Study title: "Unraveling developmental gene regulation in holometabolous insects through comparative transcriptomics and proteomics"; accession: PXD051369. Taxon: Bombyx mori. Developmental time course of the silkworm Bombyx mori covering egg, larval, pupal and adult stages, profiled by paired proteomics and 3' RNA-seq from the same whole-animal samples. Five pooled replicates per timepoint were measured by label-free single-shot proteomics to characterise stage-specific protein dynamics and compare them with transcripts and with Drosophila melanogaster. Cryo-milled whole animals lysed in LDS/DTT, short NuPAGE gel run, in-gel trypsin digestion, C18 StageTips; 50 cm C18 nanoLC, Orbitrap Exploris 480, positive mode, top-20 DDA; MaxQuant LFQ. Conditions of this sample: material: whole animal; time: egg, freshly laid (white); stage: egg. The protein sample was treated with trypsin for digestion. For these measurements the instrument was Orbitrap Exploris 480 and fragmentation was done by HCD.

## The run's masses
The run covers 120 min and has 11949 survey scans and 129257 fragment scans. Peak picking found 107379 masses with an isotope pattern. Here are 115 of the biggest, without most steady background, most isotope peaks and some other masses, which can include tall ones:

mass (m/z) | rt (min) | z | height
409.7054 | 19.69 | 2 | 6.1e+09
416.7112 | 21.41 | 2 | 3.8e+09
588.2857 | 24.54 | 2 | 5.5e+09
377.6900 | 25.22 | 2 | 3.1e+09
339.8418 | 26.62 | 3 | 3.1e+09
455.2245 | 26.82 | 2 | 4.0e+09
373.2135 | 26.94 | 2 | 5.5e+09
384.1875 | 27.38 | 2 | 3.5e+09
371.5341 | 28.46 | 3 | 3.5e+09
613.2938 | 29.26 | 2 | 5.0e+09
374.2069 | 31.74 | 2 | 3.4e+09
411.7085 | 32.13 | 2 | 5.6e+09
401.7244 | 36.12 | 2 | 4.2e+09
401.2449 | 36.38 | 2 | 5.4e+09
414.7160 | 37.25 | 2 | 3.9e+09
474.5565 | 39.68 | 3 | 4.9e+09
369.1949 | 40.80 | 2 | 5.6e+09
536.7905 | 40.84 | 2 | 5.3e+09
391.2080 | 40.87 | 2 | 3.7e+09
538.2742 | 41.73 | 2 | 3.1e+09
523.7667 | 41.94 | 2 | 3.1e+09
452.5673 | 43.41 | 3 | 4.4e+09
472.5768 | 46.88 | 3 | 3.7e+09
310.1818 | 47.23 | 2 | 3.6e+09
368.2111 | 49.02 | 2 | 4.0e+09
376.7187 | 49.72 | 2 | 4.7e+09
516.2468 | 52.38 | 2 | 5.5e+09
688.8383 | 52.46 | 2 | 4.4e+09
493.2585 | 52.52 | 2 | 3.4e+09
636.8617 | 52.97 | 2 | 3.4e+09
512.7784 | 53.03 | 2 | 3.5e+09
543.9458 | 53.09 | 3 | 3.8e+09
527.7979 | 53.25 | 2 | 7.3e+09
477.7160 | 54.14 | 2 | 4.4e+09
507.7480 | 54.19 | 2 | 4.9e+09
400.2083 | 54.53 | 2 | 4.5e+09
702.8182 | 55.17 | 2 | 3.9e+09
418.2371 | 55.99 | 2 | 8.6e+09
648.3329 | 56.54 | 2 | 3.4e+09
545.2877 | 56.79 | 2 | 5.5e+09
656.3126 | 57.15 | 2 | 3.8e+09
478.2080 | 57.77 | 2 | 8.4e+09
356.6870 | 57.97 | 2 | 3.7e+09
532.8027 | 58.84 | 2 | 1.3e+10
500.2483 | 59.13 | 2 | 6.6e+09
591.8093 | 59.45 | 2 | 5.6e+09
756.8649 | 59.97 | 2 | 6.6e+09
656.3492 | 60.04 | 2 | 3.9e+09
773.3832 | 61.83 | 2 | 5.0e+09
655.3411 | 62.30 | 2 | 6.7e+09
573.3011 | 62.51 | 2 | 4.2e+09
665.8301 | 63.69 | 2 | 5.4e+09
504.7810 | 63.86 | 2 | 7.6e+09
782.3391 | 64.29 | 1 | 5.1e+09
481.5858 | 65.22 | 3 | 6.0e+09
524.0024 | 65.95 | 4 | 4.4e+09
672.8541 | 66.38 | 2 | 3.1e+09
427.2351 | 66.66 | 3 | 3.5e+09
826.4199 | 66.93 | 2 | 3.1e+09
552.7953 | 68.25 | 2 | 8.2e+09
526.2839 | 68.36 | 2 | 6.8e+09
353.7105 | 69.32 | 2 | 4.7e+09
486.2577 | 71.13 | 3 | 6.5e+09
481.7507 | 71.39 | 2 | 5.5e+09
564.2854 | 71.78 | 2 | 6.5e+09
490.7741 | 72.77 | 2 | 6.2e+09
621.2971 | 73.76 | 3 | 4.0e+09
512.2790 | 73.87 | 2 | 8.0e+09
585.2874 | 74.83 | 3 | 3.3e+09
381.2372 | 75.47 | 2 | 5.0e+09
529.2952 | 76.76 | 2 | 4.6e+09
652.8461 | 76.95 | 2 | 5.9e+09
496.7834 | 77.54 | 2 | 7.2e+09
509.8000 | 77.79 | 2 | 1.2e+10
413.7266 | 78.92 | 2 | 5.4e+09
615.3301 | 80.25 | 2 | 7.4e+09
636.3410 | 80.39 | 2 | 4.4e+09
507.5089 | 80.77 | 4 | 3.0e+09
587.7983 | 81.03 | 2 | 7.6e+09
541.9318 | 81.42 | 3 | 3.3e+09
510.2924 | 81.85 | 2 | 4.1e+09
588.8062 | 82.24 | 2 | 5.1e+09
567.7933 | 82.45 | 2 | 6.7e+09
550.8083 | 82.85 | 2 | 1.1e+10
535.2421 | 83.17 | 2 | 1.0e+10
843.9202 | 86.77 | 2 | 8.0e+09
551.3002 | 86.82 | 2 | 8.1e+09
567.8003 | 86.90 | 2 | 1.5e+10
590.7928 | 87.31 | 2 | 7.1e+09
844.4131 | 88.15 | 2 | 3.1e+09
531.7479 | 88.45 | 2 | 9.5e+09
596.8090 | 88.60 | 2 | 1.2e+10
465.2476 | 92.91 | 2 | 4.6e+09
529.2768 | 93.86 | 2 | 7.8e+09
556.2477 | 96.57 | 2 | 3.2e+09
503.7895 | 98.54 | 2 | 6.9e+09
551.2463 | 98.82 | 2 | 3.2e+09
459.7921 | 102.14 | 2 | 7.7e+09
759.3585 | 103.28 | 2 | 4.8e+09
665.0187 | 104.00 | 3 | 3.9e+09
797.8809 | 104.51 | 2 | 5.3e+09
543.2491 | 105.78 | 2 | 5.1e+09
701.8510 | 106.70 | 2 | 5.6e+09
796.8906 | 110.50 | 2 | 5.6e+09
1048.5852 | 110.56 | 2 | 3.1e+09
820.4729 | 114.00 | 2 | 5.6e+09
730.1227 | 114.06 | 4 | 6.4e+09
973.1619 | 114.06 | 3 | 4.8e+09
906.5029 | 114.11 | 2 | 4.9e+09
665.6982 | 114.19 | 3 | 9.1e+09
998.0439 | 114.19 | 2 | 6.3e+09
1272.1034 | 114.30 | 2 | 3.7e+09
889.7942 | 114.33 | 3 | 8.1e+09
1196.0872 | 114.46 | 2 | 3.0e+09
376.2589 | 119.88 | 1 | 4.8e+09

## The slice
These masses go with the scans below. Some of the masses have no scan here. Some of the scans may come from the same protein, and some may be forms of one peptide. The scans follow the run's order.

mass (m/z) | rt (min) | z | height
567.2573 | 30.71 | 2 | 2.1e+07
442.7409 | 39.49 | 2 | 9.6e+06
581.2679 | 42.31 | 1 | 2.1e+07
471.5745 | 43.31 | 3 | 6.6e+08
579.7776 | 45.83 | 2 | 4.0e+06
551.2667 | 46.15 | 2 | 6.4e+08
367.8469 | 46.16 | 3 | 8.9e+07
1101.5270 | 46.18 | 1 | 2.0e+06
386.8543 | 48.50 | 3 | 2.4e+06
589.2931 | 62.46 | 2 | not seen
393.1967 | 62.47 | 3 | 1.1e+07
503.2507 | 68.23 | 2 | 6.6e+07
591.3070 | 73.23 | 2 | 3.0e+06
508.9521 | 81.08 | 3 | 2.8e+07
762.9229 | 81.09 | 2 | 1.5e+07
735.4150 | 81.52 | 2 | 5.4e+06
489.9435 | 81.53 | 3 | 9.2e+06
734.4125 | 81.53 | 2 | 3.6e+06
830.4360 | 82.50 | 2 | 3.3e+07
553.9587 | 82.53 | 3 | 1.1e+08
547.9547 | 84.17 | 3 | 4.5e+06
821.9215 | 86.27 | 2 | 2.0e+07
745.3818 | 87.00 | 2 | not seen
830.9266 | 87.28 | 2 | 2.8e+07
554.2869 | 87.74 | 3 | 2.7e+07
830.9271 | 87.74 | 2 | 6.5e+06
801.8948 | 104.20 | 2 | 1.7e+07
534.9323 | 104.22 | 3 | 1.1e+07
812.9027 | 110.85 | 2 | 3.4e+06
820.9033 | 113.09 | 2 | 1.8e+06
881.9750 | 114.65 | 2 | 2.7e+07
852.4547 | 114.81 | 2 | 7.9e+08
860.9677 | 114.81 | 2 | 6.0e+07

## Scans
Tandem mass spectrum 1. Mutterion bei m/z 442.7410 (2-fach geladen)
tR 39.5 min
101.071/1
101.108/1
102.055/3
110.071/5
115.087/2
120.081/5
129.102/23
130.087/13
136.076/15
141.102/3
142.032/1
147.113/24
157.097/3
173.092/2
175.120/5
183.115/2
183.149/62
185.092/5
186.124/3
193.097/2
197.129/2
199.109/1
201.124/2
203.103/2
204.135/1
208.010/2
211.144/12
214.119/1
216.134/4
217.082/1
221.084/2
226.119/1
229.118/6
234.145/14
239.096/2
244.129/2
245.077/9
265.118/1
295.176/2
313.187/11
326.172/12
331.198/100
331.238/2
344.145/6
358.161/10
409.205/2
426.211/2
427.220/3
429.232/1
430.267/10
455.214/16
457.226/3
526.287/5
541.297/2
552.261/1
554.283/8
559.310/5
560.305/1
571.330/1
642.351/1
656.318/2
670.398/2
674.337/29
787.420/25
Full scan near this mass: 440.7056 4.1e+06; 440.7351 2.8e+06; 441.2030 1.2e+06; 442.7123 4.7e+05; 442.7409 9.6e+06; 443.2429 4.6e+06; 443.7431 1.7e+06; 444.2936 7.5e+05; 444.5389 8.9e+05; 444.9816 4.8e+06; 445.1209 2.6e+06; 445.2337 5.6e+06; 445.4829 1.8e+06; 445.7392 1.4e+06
Hits:
1. PLDEVPSK (confidence 99%)
From: Apolipophorin protein (I, G1UIS8)
Fragment matches: 101.108: imm. K, 102.055: imm. E, 129.102: y1-H2O+, 130.087: y1-NH3+, 147.113: y1+, 157.097: PS-CO internal, 183.149: a2+, 185.092: PS internal, 197.129: VP internal, 201.124: LD-CO internal, 211.144: b2+, 216.134: y2-H2O+, 217.082: DE-CO internal, 229.118: LD internal, 234.145: y2+, 245.077: DE internal, 313.187: y3-H2O+, 326.172: b3+, 331.198: y3+, 344.145: DEV internal, 358.161: LDE internal, 427.220: a4+, 430.267: y4+, 455.214: b4+, 457.226: LDEV internal, 526.287: a5+, 541.297: y5-H2O+, 554.283: b5+, 559.310: y5+, 674.337: y6+, 787.420: y7+

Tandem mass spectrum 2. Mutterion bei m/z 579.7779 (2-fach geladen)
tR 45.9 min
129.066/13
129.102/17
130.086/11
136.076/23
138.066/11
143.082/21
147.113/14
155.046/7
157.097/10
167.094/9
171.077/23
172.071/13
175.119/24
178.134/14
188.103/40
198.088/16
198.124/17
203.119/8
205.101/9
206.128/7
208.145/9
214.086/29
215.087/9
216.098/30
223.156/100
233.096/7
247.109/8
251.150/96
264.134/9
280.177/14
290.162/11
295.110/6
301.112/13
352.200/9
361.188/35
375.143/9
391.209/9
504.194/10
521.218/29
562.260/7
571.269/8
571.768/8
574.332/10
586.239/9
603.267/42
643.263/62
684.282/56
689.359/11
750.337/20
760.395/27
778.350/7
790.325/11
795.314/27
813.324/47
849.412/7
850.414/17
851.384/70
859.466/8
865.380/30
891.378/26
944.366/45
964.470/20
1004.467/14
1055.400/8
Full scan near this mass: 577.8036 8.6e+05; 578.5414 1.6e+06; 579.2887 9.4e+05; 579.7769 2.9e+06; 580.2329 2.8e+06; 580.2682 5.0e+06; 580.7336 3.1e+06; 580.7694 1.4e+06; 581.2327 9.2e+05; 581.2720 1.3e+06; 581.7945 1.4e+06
Hits:
1. H[Carbamidomethyl]LTFPGNC[Carbamidomethyl]R (confidence 50%)
2. [Carbamidomethyl]-HLTFPGNC[Carbamidomethyl]R (confidence 40%)
From: Apolipophorin protein (I, G1UIS8)
Fragment matches, taking the likeliest candidate: 167.094: a1+, 175.119: y1+, 280.177: a2+, 290.162: b2-H2O+, 391.209: b3-H2O+, 571.269: parent-NH3++, 571.768: parent-NH3++ iso1, 586.239: y5-NH3+, 603.267: y5+, 750.337: y6+, 851.384: y7+, 964.470: y8+

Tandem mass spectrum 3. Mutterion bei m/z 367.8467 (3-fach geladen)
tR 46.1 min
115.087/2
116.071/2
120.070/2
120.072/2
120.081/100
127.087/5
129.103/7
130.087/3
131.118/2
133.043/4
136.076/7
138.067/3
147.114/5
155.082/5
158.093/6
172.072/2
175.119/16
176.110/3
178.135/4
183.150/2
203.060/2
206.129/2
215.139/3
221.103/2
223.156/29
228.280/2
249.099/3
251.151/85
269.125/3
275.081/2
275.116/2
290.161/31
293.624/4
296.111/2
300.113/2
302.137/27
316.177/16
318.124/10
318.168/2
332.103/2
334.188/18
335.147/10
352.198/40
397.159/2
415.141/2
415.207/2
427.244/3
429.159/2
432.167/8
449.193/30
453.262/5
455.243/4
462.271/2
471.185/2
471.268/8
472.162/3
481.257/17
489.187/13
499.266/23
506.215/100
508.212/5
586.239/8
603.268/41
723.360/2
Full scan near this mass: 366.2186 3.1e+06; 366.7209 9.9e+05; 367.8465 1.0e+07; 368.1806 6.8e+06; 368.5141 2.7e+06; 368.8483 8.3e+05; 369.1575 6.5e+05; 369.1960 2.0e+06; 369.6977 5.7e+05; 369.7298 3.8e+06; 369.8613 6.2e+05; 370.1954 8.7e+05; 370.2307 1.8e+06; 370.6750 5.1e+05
Hits:
1. HLTFPGNC[Carbamidomethyl]R (confidence 99%)
From: Apolipophorin protein (I, G1UIS8)
Fragment matches: 120.081: imm. F, 127.087: PG-CO internal, 133.043: imm. C(cam), 155.082: PG internal, 158.093: y1-NH3+, 172.072: GN internal, 175.119: y1+, 215.139: LT internal, 223.156: a2+, 251.151: b2+, 269.125: PGN internal, 275.081: NC[Carbamidomethyl] internal, 293.624: y5-NH3++, 302.137: y5++, 318.124: y2-NH3+, 318.168: b6-H2O++, 332.103: GNC[Carbamidomethyl] internal, 334.188: b3-H2O+, 335.147: y2+, 352.198: b3+, 429.159: PGNC[Carbamidomethyl] internal, 432.167: y3-NH3+, 449.193: y3+, 471.268: a4+, 481.257: b4-H2O+, 489.187: y4-NH3+, 499.266: b4+, 506.215: y4+, 586.239: y5-NH3+, 603.268: y5+

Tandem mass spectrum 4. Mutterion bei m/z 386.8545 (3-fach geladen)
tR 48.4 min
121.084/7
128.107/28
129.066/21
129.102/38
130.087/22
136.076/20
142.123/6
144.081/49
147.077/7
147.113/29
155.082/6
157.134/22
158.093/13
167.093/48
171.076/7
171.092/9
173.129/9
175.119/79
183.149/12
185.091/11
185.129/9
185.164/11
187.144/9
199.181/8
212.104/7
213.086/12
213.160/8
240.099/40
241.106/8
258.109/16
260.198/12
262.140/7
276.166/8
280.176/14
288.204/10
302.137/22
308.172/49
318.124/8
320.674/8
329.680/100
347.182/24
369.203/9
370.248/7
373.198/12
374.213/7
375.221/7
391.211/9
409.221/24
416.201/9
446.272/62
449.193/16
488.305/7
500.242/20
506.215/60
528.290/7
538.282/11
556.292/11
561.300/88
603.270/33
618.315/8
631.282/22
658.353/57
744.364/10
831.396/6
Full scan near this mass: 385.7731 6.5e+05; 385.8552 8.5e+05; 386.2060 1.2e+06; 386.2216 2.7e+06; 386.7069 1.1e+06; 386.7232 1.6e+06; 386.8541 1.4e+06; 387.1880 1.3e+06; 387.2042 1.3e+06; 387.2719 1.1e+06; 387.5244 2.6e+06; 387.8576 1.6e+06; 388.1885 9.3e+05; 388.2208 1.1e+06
Against scan 3, the neutral mass is about 57.02 Da heavier. Shared peaks include that scan's y1+, y3+, y4+, y5+ and y5++. Moved by the same mass: that scan's b2+ to 308.172, b3+ to 409.221, b4+ to 556.292.
Hits:
1. H[Carbamidomethyl]LTFPGNC[Carbamidomethyl]R (confidence 60%)
2. [Carbamidomethyl]-HLTFPGNC[Carbamidomethyl]R (confidence 10%)
From: Apolipophorin protein (I, G1UIS8), if the peptide is right
Fragment matches, taking the likeliest candidate: 158.093: y1-NH3+, 167.093: a1+, 175.119: y1+, 280.176: a2+, 302.137: y5++, 308.172: b2+, 318.124: y2-NH3+, 391.211: b3-H2O+, 409.221: b3+, 449.193: y3+, 506.215: y4+, 528.290: a4+, 538.282: b4-H2O+, 556.292: b4+, 603.270: y5+

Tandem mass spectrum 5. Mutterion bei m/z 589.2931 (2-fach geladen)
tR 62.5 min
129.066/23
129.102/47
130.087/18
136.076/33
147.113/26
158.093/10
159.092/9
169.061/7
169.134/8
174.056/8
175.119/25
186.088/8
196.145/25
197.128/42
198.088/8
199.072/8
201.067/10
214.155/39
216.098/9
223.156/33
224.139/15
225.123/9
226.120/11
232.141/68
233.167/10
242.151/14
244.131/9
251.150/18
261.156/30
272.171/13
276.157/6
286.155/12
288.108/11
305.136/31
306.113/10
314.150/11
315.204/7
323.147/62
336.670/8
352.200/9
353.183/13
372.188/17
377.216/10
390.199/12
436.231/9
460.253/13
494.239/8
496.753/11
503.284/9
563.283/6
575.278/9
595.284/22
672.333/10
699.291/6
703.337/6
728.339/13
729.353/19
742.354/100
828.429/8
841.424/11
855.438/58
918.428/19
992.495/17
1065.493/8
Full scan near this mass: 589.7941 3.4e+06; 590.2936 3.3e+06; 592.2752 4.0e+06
Hits:
1. GQHIFTFDGR (confidence 99%)
From: Apolipophorin protein (I, G1UIS8)
Fragment matches: 158.093: a2+, 169.061: b2-NH3+, 175.119: y1+, 186.088: b2+, 232.141: y2+, 305.136: b3-H2O+, 323.147: b3+, 436.231: b4+, 494.239: y4+, 496.753: y8++, 595.284: y5+, 742.354: y6+, 855.438: y7+, 992.495: y8+

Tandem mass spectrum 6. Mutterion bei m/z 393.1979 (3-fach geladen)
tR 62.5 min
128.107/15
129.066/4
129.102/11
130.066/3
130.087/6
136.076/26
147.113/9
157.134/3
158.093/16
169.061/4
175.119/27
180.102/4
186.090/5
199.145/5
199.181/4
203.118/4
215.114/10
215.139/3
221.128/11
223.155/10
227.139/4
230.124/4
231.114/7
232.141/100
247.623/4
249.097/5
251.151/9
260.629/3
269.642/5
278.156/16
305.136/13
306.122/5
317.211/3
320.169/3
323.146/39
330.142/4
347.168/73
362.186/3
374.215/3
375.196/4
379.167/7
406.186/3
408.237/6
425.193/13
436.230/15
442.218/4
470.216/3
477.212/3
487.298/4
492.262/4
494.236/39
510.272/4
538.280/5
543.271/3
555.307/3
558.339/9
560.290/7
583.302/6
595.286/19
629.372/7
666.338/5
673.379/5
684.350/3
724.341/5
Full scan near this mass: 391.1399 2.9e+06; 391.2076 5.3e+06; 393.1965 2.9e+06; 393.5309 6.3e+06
Same neutral mass as scan 5, at another charge and at about the same time. Shared peaks include that scan's b2+, b3+, b4+, y1+, y2+, y4+ and y5+.
Hits:
1. GQHIFTFDGR (confidence 99%)
From: Apolipophorin protein (I, G1UIS8)
Fragment matches: 158.093: a2+, 169.061: b2-NH3+, 175.119: y1+, 186.090: b2+, 215.114: y2-NH3+, 223.155: HI-CO internal, 232.141: y2+, 247.623: y4++, 251.151: HI internal, 305.136: b3-H2O+, 306.122: b3-NH3+, 323.146: b3+, 330.142: y3-NH3+, 347.168: y3+, 408.237: a4+, 436.230: b4+, 477.212: y4-NH3+, 494.236: y4+, 555.307: a5+, 583.302: b5+, 595.286: y5+, 666.338: b6-H2O+, 684.350: b6+, 724.341: y6-H2O+

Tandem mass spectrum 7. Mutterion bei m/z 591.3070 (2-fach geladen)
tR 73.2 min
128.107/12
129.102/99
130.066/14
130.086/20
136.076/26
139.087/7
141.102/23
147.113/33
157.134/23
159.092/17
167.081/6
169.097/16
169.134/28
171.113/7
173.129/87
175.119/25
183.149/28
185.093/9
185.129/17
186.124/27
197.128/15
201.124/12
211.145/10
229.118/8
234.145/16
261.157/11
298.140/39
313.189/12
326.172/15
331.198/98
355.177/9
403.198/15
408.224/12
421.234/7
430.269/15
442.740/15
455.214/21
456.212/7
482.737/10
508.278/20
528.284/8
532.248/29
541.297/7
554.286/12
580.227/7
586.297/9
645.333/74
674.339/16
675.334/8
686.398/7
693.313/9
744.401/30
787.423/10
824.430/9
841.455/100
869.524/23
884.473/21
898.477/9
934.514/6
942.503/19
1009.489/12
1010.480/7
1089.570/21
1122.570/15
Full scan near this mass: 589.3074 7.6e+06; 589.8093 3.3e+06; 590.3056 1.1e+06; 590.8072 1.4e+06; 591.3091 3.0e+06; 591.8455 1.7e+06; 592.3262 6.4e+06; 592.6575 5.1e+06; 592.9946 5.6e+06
Compared with scan 1, this peptide measures about 297.13 Da heavier. Shared peaks include that scan's y1+, y2+, y3+, y4+, y6+ and y7+. Shifted by that mass: scan 1's b2+ to 508.278 (b5+ here).
Hits:
1. SIN[Ammonia-loss]PLDEVPSK (confidence 90%)
From: Apolipophorin protein (I, G1UIS8)
Fragment matches: 129.102: y1-H2O+, 130.086: y1-NH3+, 147.113: y1+, 173.129: a2+, 201.124: b2+, 234.145: y2+, 298.140: b3+, 313.189: y3-H2O+, 326.172: PLD internal, 331.198: y3+, 430.269: y4+, 442.740: y8++, 455.214: PLDE internal, 482.737: y9-NH3++, 508.278: b5+, 541.297: y5-H2O+, 554.286: PLDEV internal, 674.339: y6+, 787.423: y7+, 884.473: y8+

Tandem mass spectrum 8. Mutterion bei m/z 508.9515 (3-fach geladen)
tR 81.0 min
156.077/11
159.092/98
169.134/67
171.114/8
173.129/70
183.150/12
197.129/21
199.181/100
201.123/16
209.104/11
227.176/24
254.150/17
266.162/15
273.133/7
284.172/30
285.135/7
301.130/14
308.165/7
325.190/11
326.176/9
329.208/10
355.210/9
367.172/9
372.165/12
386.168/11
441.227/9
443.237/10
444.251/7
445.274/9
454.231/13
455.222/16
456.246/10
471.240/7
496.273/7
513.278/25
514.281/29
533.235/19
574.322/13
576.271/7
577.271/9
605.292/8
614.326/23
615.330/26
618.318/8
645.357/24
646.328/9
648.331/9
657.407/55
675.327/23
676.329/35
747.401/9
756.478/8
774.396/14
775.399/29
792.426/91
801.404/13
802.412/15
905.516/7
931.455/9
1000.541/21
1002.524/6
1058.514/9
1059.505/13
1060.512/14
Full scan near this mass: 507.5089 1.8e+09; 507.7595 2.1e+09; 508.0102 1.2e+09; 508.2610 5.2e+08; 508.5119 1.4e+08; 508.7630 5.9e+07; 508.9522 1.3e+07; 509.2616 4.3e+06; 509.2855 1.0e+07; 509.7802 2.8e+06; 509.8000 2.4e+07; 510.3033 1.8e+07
Hits:
1. SINPLDEVPSK[Carbamidomethyl]LR (confidence 35%)
From: Apolipophorin protein (I, G1UIS8), if the peptide is right
Fragment matches: 173.129: a2+, 201.123: b2+, 329.208: y5++, 657.407: y5+, 756.478: y6+, 1000.541: y8+

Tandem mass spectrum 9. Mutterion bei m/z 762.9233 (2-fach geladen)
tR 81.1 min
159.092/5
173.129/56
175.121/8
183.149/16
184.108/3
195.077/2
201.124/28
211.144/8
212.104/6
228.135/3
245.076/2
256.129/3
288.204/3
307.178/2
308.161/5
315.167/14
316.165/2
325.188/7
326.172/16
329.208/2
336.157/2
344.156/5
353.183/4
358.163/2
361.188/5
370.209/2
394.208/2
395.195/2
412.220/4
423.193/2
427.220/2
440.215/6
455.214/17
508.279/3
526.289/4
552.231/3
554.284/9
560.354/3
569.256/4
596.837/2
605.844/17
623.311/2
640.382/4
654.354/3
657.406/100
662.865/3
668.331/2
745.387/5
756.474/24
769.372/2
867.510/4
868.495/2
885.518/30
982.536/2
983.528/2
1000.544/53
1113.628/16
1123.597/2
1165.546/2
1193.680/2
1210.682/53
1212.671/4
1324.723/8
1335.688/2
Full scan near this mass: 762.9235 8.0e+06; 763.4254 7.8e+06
Hits:
1. SINPLDEVPSK[Carbamidomethyl]LR (confidence 75%)
From: Apolipophorin protein (I, G1UIS8), if the peptide is right
Fragment matches: 173.129: a2+, 175.121: y1+, 183.149: PL-CO internal, 184.108: NP-CO internal, 201.124: b2+, 211.144: PL internal, 212.104: NP internal, 228.135: IN internal, 245.076: DE internal, 288.204: y2+, 315.167: b3+, 325.188: INP internal, 326.172: PLD internal, 358.163: LDE internal, 370.209: PSK[Carbamidomethyl] internal, 394.208: b4-H2O+, 395.195: b4-NH3+, 412.220: b4+, 440.215: NPLD internal, 455.214: PLDE internal, 508.279: b5-NH3+, 554.284: PLDEV internal, 560.354: y4+, 596.837: y10-H2O++, 605.844: y10++, 623.311: b6-NH3+, 640.382: y5-NH3+, 654.354: y11-NH3++, 657.406: y5+, 662.865: y11++, 756.474: y6+, 769.372: b7+, 867.510: y7-H2O+, 868.495: y7-NH3+, 885.518: y7+, 982.536: y8-H2O+, 1000.544: y8+, 1113.628: y9+, 1210.682: y10+, 1324.723: y11+

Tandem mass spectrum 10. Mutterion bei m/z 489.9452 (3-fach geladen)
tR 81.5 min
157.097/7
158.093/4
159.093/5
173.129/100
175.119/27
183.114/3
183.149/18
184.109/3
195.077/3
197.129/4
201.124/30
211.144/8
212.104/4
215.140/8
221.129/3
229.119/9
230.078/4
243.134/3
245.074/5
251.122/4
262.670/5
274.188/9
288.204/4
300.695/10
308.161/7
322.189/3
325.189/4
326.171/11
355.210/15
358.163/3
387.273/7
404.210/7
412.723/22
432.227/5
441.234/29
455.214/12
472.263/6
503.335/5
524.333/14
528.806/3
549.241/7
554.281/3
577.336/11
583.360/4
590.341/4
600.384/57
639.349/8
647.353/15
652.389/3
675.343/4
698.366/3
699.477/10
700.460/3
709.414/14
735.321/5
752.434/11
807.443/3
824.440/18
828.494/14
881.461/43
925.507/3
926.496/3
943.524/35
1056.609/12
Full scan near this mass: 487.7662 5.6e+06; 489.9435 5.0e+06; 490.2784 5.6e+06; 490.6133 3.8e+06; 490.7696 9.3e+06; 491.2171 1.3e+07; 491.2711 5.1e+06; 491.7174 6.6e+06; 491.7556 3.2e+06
Hits:
1. SINPLDEVPSKLR (confidence 99%)
From: Apolipophorin protein (I, G1UIS8)
Fragment matches: 158.093: y1-NH3+, 173.129: a2+, 175.119: y1+, 183.114: b2-H2O+, 183.149: PL-CO internal, 184.109: NP-CO internal, 197.129: VP internal, 201.124: b2+, 211.144: PL internal, 212.104: NP internal, 229.119: LD internal, 288.204: y2+, 300.695: y5++, 325.189: INP internal, 326.171: PLD internal, 358.163: LDE internal, 455.214: PLDE internal, 472.263: y8++, 503.335: y4+, 528.806: y9++, 554.281: PLDEV internal, 577.336: y10++, 583.360: y5-NH3+, 600.384: y5+, 647.353: b12++, 828.494: y7+, 925.507: y8-H2O+, 926.496: y8-NH3+, 943.524: y8+, 1056.609: y9+

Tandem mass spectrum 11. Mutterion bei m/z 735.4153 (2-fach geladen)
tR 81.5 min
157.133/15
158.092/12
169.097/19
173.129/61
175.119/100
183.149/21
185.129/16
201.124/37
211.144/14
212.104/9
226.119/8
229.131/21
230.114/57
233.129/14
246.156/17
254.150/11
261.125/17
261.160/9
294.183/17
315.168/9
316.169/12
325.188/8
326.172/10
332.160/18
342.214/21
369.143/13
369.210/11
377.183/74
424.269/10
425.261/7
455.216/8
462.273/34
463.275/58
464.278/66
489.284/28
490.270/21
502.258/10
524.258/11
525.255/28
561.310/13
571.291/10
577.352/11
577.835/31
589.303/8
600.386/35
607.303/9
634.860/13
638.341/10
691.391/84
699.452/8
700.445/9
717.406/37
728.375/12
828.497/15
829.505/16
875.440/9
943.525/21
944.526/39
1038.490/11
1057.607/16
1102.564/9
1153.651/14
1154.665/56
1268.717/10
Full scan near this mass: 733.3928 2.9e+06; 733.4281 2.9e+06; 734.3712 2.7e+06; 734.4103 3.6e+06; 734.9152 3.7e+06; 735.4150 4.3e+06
Hits:
1. SINPLDEVPSKLR isolated at M+2 (confidence 99%)
From: Apolipophorin protein (I, G1UIS8)
Fragment matches: 158.092: y1-NH3+, 173.129: a2+, 175.119: y1+, 201.124: b2+, 315.168: b3+, 325.188: INP internal, 326.172: PLD internal, 455.216: PLDE internal, 600.386: y5+, 699.452: y6+, 828.497: y7+, 829.505: y7+ iso1, 943.525: y8+, 944.526: y8+ iso1, 1153.651: y10+

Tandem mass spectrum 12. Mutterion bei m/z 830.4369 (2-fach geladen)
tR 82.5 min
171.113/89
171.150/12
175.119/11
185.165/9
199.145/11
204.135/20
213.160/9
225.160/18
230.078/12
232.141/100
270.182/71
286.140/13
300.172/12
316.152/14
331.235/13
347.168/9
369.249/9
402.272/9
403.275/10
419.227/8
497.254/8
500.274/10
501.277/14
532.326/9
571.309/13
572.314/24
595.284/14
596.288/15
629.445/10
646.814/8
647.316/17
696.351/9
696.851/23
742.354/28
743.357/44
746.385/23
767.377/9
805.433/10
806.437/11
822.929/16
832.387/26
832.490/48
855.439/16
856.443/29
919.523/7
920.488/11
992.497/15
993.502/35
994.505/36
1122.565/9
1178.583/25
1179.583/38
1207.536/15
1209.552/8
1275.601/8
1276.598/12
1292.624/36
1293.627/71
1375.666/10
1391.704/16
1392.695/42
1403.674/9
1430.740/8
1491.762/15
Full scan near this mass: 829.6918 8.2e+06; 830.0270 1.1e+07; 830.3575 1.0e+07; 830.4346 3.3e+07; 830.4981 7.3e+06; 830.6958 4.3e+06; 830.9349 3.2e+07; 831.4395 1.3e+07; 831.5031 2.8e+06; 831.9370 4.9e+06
Against scan 6, this peptide measures about 482.29 Da heavier. Recurring here: that scan's y1+, y2+, y3+ and y5+. Shifted by that mass: scan 6's b3+ to 805.433 (b8+ here).
Hits:
1. AVVVNGQHIFTFDGR (confidence 99%)
From: Apolipophorin protein (I, G1UIS8)
Fragment matches: 171.113: b2+, 175.119: y1+, 232.141: y2+, 270.182: b3+, 347.168: y3+, 369.249: b4+, 595.284: y5+, 742.354: y6+, 805.433: b8+, 855.439: y7+, 992.497: y8+

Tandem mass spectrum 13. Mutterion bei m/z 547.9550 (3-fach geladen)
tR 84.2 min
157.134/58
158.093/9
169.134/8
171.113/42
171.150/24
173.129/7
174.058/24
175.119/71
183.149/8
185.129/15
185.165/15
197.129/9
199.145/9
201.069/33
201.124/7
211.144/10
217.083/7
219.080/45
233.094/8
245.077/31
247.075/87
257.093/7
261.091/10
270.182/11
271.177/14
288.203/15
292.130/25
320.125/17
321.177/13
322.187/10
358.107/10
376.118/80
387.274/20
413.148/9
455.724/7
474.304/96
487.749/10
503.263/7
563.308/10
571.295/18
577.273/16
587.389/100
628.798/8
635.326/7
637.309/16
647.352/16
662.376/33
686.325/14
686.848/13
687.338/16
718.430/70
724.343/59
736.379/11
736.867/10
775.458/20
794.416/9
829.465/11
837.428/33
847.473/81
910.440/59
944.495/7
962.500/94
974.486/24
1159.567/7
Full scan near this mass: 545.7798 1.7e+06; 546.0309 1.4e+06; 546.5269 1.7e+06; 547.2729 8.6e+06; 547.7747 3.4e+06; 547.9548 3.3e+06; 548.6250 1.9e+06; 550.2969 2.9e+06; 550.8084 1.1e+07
Against scan 12, this peptide measures about 18.02 Da lighter. Recurring here: that scan's b2+, b3+ and y1+. Moved by the same mass: that scan's y5+ to 577.273, y6+ to 724.343, y7+ to 837.428, y8+ to 974.486.
Hits:
1. AVVVNGQHIFTFD[Dehydrated]GR (confidence 50%)
2. AVVVNGQHIFT[Dehydrated]FDGR (confidence 35%)
From: Apolipophorin protein (I, G1UIS8)
Fragment matches, taking the likeliest candidate: 158.093: y1-NH3+, 171.113: b2+, 175.119: y1+, 270.182: b3+, 487.749: y8++, 577.273: y5+, 628.798: y11-NH3++, 637.309: y11++, 686.848: y12++, 724.343: y6+, 736.379: y13++, 837.428: y7+, 974.486: y8+, 1159.567: y10+

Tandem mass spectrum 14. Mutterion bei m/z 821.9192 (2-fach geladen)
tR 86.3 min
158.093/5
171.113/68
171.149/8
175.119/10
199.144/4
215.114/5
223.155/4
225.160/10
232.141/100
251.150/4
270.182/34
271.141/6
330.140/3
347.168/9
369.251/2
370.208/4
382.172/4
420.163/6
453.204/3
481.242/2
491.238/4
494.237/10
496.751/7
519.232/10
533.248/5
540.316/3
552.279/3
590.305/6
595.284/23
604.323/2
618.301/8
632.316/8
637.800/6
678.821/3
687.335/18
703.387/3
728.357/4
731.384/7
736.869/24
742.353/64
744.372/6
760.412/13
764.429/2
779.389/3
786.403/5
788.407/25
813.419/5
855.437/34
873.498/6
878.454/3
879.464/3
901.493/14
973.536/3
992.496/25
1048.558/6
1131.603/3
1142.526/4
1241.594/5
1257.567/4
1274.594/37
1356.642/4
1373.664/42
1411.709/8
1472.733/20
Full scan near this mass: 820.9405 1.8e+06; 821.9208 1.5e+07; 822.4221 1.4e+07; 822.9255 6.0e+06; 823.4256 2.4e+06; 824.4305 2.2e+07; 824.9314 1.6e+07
Compared with scan 12, the neutral mass is about 17.04 Da lighter. Recurring here: that scan's b4+, y1+, y2+, y3+, y5+, y6+, y7+ and y8+. Moved by the same mass: that scan's b8+ to 788.407.
Hits:
1. AVVVNGQ[Ammonia-loss]HIFTFDGR (confidence 80%)
2. AVVVN[Ammonia-loss]GQHIFTFDGR (confidence 10%)
From: Apolipophorin protein (I, G1UIS8)
Fragment matches, taking the likeliest candidate: 158.093: y1-NH3+, 171.113: b2+, 171.149: VV-CO internal, 175.119: y1+, 199.144: VV internal, 215.114: y2-NH3+, 223.155: HI-CO internal, 232.141: y2+, 251.150: HI internal, 270.182: b3+, 271.141: VNG internal, 330.140: y3-NH3+, 347.168: y3+, 369.251: b4+, 370.208: VVNG internal, 382.172: VNGQ[Ammonia-loss] internal, 420.163: NGQ[Ammonia-loss]H internal, 494.237: y4+, 496.751: y8++, 540.316: b6+, 595.284: y5+, 637.800: y11++, 678.821: y12-NH3++, 687.335: y12++, 728.357: y13-NH3++, 736.869: y13++, 742.353: y6+, 760.412: a8+, 786.403: y14++, 788.407: b8+, 855.437: y7+, 873.498: a9+, 901.493: b9+, 992.496: y8+, 1048.558: b10+, 1131.603: b11-H2O+, 1257.567: y11-NH3+, 1274.594: y11+, 1356.642: y12-NH3+, 1373.664: y12+, 1411.709: b13+, 1472.733: y13+

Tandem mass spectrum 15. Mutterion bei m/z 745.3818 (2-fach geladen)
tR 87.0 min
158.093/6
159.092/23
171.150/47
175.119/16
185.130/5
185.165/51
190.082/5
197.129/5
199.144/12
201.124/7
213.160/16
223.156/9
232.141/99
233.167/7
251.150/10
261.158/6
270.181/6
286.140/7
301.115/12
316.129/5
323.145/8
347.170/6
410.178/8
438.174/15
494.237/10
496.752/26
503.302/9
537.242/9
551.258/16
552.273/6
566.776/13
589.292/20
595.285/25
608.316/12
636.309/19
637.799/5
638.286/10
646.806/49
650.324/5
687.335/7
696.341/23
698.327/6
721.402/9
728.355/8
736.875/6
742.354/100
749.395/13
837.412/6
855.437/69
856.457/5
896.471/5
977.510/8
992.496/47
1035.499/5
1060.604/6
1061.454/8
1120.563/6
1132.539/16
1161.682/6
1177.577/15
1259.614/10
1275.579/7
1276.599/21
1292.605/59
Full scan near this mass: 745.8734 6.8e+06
Against scan 12, this peptide measures about 170.11 Da lighter. Recurring here: that scan's y1+, y2+, y3+, y5+, y6+, y7+ and y8+. Shifted by that mass: scan 12's b4+ to 199.144 (b2+ here).
Hits:
1. VVNGQHIFTFDGR (confidence 99%)
From: Apolipophorin protein (I, G1UIS8)
Fragment matches: 158.093: y1-NH3+, 171.150: a2+, 175.119: y1+, 199.144: b2+, 223.156: HI-CO internal, 232.141: y2+, 233.167: IF-CO internal, 251.150: HI internal, 261.158: IF internal, 323.145: GQH internal, 347.170: y3+, 494.237: y4+, 496.752: y8++, 552.273: y9-NH3++, 589.292: y10++, 595.285: y5+, 637.799: y11-NH3++, 687.335: y12-NH3++, 736.875: parent-NH3++, 742.354: y6+, 855.437: y7+, 992.496: y8+, 1120.563: y9+, 1177.577: y10+

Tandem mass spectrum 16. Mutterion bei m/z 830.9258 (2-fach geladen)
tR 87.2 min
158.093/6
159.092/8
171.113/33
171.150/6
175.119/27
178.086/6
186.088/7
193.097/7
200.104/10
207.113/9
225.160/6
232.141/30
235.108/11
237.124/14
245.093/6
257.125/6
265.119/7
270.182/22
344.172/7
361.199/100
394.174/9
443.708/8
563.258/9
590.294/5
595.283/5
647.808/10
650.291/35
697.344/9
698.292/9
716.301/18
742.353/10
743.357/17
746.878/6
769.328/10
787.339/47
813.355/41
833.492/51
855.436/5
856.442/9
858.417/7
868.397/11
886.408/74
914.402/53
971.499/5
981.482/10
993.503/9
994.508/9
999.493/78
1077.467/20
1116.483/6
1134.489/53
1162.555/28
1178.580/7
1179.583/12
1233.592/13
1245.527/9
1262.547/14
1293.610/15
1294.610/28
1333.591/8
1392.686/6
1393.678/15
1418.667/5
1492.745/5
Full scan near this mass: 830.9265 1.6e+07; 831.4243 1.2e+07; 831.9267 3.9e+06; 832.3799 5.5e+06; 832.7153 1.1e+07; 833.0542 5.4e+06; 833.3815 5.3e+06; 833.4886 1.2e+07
Relative to scan 12, the neutral mass is about 0.98 Da heavier. Recurring here: that scan's b2+, b3+, y1+, y2+, y5+, y6+ and y7+.
Hits:
1. AVVVN[Deamidated]GQHIFTFDGR (confidence 60%)
2. AVVVNGQ[Deamidated]HIFTFDGR (confidence 25%)
From: Apolipophorin protein (I, G1UIS8)
Fragment matches, taking the likeliest candidate: 158.093: y1-NH3+, 171.113: b2+, 175.119: y1+, 232.141: y2+, 270.182: b3+, 595.283: y5+, 742.353: y6+, 855.436: y7+

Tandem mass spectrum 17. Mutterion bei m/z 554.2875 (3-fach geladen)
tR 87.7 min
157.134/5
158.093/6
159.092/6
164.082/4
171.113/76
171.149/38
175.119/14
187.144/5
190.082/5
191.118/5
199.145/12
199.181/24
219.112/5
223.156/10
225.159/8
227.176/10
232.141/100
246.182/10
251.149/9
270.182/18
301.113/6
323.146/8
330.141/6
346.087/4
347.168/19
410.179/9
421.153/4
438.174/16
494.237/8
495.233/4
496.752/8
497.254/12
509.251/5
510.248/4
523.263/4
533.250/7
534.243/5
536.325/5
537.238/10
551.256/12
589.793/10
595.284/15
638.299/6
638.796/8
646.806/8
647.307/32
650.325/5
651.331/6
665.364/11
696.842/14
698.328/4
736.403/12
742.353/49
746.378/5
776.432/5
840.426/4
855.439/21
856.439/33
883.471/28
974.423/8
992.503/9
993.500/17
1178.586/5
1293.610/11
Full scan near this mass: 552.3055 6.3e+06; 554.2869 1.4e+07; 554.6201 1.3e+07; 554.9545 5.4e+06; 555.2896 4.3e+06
Relative to scan 12, the neutral mass is about 0.98 Da heavier. Shared peaks include scan 12's b3+, y1+, y2+, y3+, y5+, y6+, y7+ and y8+.
Hits:
1. AVVVN[Deamidated]GQHIFTFDGR (confidence 85%)
2. AVVVNGQ[Deamidated]HIFTFDGR (confidence 15%)
From: Apolipophorin protein (I, G1UIS8)
Fragment matches, taking the likeliest candidate: 158.093: y1-NH3+, 171.113: b2+, 171.149: VV-CO internal, 175.119: y1+, 199.145: VV internal, 223.156: HI-CO internal, 232.141: y2+, 251.149: HI internal, 270.182: b3+, 301.113: N[Deamidated]GQ internal, 323.146: GQH internal, 330.141: y3-NH3+, 347.168: y3+, 438.174: N[Deamidated]GQH internal, 494.237: y4+, 496.752: y8++, 595.284: y5+, 638.299: y11-NH3++, 638.796: y11-NH3++ iso1, 646.806: y11++, 742.353: y6+, 855.439: y7+, 992.503: y8+

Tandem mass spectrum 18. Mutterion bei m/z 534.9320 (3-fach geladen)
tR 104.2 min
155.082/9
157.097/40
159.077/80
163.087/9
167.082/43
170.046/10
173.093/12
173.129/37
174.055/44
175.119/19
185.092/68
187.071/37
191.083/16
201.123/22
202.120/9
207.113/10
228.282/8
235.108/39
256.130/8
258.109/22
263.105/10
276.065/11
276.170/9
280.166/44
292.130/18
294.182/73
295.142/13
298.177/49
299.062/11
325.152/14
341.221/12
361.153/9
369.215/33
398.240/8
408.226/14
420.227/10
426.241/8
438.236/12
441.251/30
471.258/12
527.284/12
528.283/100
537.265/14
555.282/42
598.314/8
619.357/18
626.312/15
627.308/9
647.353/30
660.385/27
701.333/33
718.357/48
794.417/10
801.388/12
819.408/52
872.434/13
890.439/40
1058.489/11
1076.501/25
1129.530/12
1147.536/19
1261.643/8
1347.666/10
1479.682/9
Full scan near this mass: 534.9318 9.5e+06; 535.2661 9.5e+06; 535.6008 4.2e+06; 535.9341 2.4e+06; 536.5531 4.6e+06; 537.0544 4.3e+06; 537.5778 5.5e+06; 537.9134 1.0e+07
Hits:
1. SAPSLAGEATW[Trp->Kynurenin]SFFK (confidence 90%)
From: Apolipophorin protein (I, G1UIS8)
Fragment matches: 159.077: b2+, 256.130: b3+, 258.109: AGE internal, 276.170: y2-H2O+, 280.166: PSL-H2O internal, 294.182: y2+, 298.177: PSL internal, 325.152: b4-H2O+, 369.215: APSL internal, 438.236: b5-H2O+, 441.251: y3+, 527.284: b6+, 528.283: y4+, 555.282: PSLAGE internal, 701.333: y5-NH3+, 718.357: y5+, 801.388: y6-H2O+, 819.408: y6+, 872.434: y7-H2O+, 890.439: y7+, 1058.489: y9-H2O+, 1076.501: y9+, 1129.530: y10-H2O+, 1147.536: y10+, 1347.666: y12+

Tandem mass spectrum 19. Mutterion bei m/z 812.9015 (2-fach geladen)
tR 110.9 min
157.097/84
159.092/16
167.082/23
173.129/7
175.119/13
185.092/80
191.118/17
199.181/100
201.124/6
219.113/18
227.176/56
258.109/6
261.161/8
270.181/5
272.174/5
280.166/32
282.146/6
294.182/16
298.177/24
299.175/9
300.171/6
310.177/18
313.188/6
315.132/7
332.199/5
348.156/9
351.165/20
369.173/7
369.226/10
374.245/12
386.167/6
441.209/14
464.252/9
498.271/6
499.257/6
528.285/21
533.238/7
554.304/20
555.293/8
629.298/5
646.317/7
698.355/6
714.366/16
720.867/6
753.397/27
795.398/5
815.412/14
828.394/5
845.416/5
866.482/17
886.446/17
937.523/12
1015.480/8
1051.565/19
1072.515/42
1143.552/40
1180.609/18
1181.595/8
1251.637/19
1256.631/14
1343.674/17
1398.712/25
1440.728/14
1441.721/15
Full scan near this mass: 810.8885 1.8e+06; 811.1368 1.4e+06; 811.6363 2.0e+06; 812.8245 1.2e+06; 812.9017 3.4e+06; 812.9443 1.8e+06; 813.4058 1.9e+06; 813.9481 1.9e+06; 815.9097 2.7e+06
Hits:
1. [Delta:H(2)C(2)]-SAPSLAGEATWSFFK (confidence 80%)
From: Apolipophorin protein (I, G1UIS8), if the peptide is right
Fragment matches: 157.097: a2+, 159.092: imm. W, 167.082: b2-H2O+, 173.129: SL-CO internal, 185.092: b2+, 201.124: SL internal, 258.109: AGE internal, 280.166: PSL-H2O internal, 282.146: b3+, 294.182: y2+, 298.177: PSL internal, 351.165: b4-H2O+, 369.173: b4+, 464.252: b5-H2O+, 528.285: y4+, 714.366: y5+, 720.867: y13++, 815.412: y6+, 886.446: y7+, 1015.480: y8+, 1072.515: y9+, 1143.552: y10+, 1256.631: y11+, 1343.674: y12+, 1440.728: y13+, 1441.721: y13+ iso1

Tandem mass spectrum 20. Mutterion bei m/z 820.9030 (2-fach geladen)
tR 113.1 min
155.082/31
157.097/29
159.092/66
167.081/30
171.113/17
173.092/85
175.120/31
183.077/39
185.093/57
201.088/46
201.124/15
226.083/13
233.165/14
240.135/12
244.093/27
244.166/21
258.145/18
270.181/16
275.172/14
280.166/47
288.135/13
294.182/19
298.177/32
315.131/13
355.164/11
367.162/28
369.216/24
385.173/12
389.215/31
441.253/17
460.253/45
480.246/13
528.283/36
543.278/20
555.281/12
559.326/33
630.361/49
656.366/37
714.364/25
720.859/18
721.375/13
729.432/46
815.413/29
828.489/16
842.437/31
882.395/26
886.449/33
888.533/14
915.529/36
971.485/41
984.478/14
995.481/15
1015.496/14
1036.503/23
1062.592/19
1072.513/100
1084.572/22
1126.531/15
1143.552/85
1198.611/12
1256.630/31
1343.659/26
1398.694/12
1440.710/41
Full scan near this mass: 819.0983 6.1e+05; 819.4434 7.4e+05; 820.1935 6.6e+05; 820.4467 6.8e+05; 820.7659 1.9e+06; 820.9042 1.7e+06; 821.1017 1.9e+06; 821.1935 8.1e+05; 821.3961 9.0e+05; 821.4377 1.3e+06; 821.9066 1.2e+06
Relative to scan 18, this peptide measures about 38.02 Da heavier. The peaks in common include that scan's y2+, y3+ and y4+.
Hits:
1. [Acetyl]-SAPSLAGEATWSFFK (confidence 85%)
From: Apolipophorin protein (I, G1UIS8)
Fragment matches: 157.097: PS-CO internal, 159.092: imm. W, 167.081: PS-H2O internal, 173.092: a2+, 183.077: b2-H2O+, 185.093: PS internal, 201.088: b2+, 201.124: SL internal, 280.166: PSL-H2O internal, 288.135: TW internal, 294.182: y2+, 298.177: PSL internal, 367.162: b4-H2O+, 369.216: APSL internal, 385.173: b4+, 441.253: y3+, 480.246: b5-H2O+, 528.283: y4+, 555.281: PSLAGE internal, 714.364: y5+, 720.859: y13++, 815.413: y6+, 886.449: y7+, 1015.496: y8+, 1072.513: y9+, 1126.531: y10-NH3+, 1143.552: y10+, 1256.630: y11+, 1343.659: y12+, 1440.710: y13+

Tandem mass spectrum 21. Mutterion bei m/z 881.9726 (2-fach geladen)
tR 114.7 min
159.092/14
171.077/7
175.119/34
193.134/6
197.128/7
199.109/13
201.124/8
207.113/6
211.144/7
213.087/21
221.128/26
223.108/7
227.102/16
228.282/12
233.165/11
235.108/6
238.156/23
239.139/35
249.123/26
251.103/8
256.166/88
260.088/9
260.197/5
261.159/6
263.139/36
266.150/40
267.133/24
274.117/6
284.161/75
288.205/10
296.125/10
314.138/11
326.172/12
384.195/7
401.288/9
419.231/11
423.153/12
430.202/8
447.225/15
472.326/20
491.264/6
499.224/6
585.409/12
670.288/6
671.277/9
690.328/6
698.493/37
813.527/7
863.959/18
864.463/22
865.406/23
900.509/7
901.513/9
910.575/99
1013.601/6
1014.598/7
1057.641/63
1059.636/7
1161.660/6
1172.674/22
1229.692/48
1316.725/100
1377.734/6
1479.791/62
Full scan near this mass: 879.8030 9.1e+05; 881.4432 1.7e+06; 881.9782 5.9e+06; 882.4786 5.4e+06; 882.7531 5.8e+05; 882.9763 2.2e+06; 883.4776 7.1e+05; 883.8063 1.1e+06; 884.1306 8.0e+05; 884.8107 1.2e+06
Hits:
1. [Acetyl]-QLYSGDFPDILALLR (confidence 75%)
From: Apolipophorin protein (I, G1UIS8), if the peptide is right
Fragment matches: 171.077: b1+, 175.119: y1+, 213.087: PD internal, 223.108: YS-CO internal, 251.103: YS internal, 256.166: a2+, 260.088: SGD internal, 266.150: b2-H2O+, 267.133: b2-NH3+, 284.161: b2+, 288.205: y2+, 326.172: PDI internal, 401.288: y3+, 419.231: a3+, 423.153: YSGD internal, 430.202: b3-NH3+, 447.225: b3+, 472.326: y4+, 585.409: y5+, 698.493: y6+, 813.527: y7+, 910.575: y8+, 1057.641: y9+, 1172.674: y10+, 1229.692: y11+, 1316.725: y12+, 1479.791: y13+

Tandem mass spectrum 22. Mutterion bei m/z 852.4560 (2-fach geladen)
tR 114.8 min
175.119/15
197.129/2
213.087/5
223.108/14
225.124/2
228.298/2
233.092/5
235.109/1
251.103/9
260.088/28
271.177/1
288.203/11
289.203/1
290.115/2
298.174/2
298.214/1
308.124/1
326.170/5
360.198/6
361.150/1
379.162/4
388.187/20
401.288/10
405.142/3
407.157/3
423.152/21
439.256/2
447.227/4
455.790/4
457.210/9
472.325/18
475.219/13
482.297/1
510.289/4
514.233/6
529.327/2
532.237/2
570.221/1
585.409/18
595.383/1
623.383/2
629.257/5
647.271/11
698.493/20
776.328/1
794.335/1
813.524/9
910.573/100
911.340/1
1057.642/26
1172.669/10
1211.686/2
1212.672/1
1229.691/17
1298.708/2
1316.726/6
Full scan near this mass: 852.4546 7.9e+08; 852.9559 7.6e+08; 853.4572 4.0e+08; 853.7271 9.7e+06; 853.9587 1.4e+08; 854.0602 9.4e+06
Hits:
1. [Gln->pyro-Glu]-QLYSGDFPDILALLR (confidence 99%)
From: Apolipophorin protein (I, G1UIS8)
Fragment matches: 175.119: y1+, 197.129: a2+, 213.087: PD internal, 223.108: YS-CO internal, 225.124: b2+, 233.092: YS-H2O internal, 251.103: YS internal, 260.088: SGD internal, 271.177: y2-NH3+, 288.203: y2+, 290.115: YSG-H2O internal, 298.214: ILA internal, 308.124: YSG internal, 326.170: PDI internal, 388.187: b3+, 401.288: y3+, 407.157: SGDF internal, 423.152: YSGD internal, 439.256: PDIL internal, 447.227: a4+, 455.790: y8++, 457.210: b4-H2O+, 472.325: y4+, 475.219: b4+, 510.289: PDILA internal, 514.233: b5-H2O+, 529.327: y9++, 532.237: b5+, 585.409: y5+, 629.257: b6-H2O+, 647.271: b6+, 698.493: y6+, 776.328: b7-H2O+, 794.335: b7+, 813.524: y7+, 910.573: y8+, 1057.642: y9+, 1172.669: y10+, 1211.686: y11-H2O+, 1212.672: y11-NH3+, 1229.691: y11+, 1298.708: y12-H2O+, 1316.726: y12+

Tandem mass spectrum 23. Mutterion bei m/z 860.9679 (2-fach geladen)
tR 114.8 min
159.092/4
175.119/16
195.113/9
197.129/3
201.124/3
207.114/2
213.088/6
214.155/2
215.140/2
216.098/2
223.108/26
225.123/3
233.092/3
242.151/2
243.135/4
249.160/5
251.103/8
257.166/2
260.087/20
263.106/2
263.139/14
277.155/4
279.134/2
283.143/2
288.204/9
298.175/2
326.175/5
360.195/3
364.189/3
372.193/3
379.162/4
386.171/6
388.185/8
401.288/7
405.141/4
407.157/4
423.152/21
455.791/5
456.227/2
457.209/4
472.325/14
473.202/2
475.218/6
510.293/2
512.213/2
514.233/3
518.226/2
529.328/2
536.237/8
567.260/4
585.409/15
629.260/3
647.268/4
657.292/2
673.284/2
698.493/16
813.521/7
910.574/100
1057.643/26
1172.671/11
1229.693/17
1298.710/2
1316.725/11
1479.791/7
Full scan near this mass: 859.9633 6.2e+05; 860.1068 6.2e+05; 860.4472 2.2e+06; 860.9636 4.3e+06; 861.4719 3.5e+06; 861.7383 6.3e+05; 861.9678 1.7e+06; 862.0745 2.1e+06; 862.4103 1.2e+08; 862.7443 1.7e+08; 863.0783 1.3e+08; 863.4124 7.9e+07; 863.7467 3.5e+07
Compared with scan 22, the neutral mass is about 17.02 Da heavier. The peaks in common include scan 22's y7+, y8+, y8++, y9+, y9++, y10+, y11+ and y12+. Moved by the same mass: that scan's b2+ to 242.151.
Hits:
1. QLYSGDFPDILALLR (confidence 99%)
From: Apolipophorin protein (I, G1UIS8)
Fragment matches: 175.119: y1+, 213.088: PD internal, 214.155: a2+, 223.108: YS-CO internal, 225.123: b2-NH3+, 233.092: YS-H2O internal, 242.151: b2+, 249.160: LY-CO internal, 251.103: YS internal, 260.087: SGD internal, 277.155: LY internal, 288.204: y2+, 326.175: PDI internal, 364.189: LYS internal, 388.185: b3-NH3+, 401.288: y3+, 407.157: SGDF internal, 423.152: YSGD internal, 455.791: y8++, 472.325: y4+, 475.218: b4-NH3+, 510.293: PDILA internal, 529.328: y9++, 585.409: y5+, 647.268: b6-NH3+, 698.493: y6+, 813.521: y7+, 910.574: y8+, 1057.643: y9+, 1172.671: y10+, 1229.693: y11+, 1298.710: y12-H2O+, 1316.725: y12+, 1479.791: y13+

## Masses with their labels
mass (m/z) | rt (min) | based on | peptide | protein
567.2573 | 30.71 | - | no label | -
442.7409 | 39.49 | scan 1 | PLDEVPSK | I
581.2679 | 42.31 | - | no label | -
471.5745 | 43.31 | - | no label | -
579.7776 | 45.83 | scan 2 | H[Carbamidomethyl]LTFPGNC[Carbamidomethyl]R (site uncertain) | I
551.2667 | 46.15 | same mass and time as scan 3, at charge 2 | HLTFPGNC[Carbamidomethyl]R | I
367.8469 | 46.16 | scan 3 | HLTFPGNC[Carbamidomethyl]R | I
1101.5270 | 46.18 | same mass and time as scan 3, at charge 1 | HLTFPGNC[Carbamidomethyl]R | I
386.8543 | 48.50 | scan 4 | H[Carbamidomethyl]LTFPGNC[Carbamidomethyl]R (uncertain) | I, if the peptide is right
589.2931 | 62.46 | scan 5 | GQHIFTFDGR | I
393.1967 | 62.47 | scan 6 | GQHIFTFDGR | I
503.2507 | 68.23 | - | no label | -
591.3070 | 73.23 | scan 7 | SIN[Ammonia-loss]PLDEVPSK | I
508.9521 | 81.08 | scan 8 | SINPLDEVPSK[Carbamidomethyl]LR (only a guess) | I, if the peptide is right
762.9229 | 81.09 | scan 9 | SINPLDEVPSK[Carbamidomethyl]LR (uncertain) | I, if the peptide is right
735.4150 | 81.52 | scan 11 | SINPLDEVPSKLR isolated at M+2 | I
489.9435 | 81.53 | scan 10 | SINPLDEVPSKLR | I
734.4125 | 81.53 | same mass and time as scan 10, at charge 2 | SINPLDEVPSKLR | I
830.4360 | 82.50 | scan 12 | AVVVNGQHIFTFDGR | I
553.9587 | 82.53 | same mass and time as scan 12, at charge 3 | AVVVNGQHIFTFDGR | I
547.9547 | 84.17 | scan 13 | AVVVNGQHIFTFD[Dehydrated]GR (site uncertain) | I
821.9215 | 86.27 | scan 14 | AVVVNGQ[Ammonia-loss]HIFTFDGR (site uncertain) | I
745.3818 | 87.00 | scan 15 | VVNGQHIFTFDGR | I
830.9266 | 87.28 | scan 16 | AVVVN[Deamidated]GQHIFTFDGR (site uncertain) | I
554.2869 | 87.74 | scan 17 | AVVVN[Deamidated]GQHIFTFDGR (site uncertain) | I
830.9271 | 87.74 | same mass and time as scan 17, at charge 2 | AVVVN[Deamidated]GQHIFTFDGR (site uncertain) | I
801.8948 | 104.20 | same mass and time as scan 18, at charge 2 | SAPSLAGEATW[Trp->Kynurenin]SFFK | I
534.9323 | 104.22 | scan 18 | SAPSLAGEATW[Trp->Kynurenin]SFFK | I
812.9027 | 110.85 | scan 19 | [Delta:H(2)C(2)]-SAPSLAGEATWSFFK (uncertain) | I, if the peptide is right
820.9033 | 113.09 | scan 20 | [Acetyl]-SAPSLAGEATWSFFK | I
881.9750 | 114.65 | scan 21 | [Acetyl]-QLYSGDFPDILALLR (uncertain) | I, if the peptide is right
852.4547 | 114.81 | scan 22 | [Gln->pyro-Glu]-QLYSGDFPDILALLR | I
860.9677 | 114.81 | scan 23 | QLYSGDFPDILALLR | I

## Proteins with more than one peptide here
- Scans 1, 2, 3, 5, 6, 7, 10, 11, 12, 13, 14, 15, 16, 17, 18, 20, 22 and 23: 9 peptides of Apolipophorin protein (I, G1UIS8). These scans cover residues 2698-2727 and 2733-2769 of its 3317 residues. Scans 4, 8, 9, 19 and 21 may belong here too.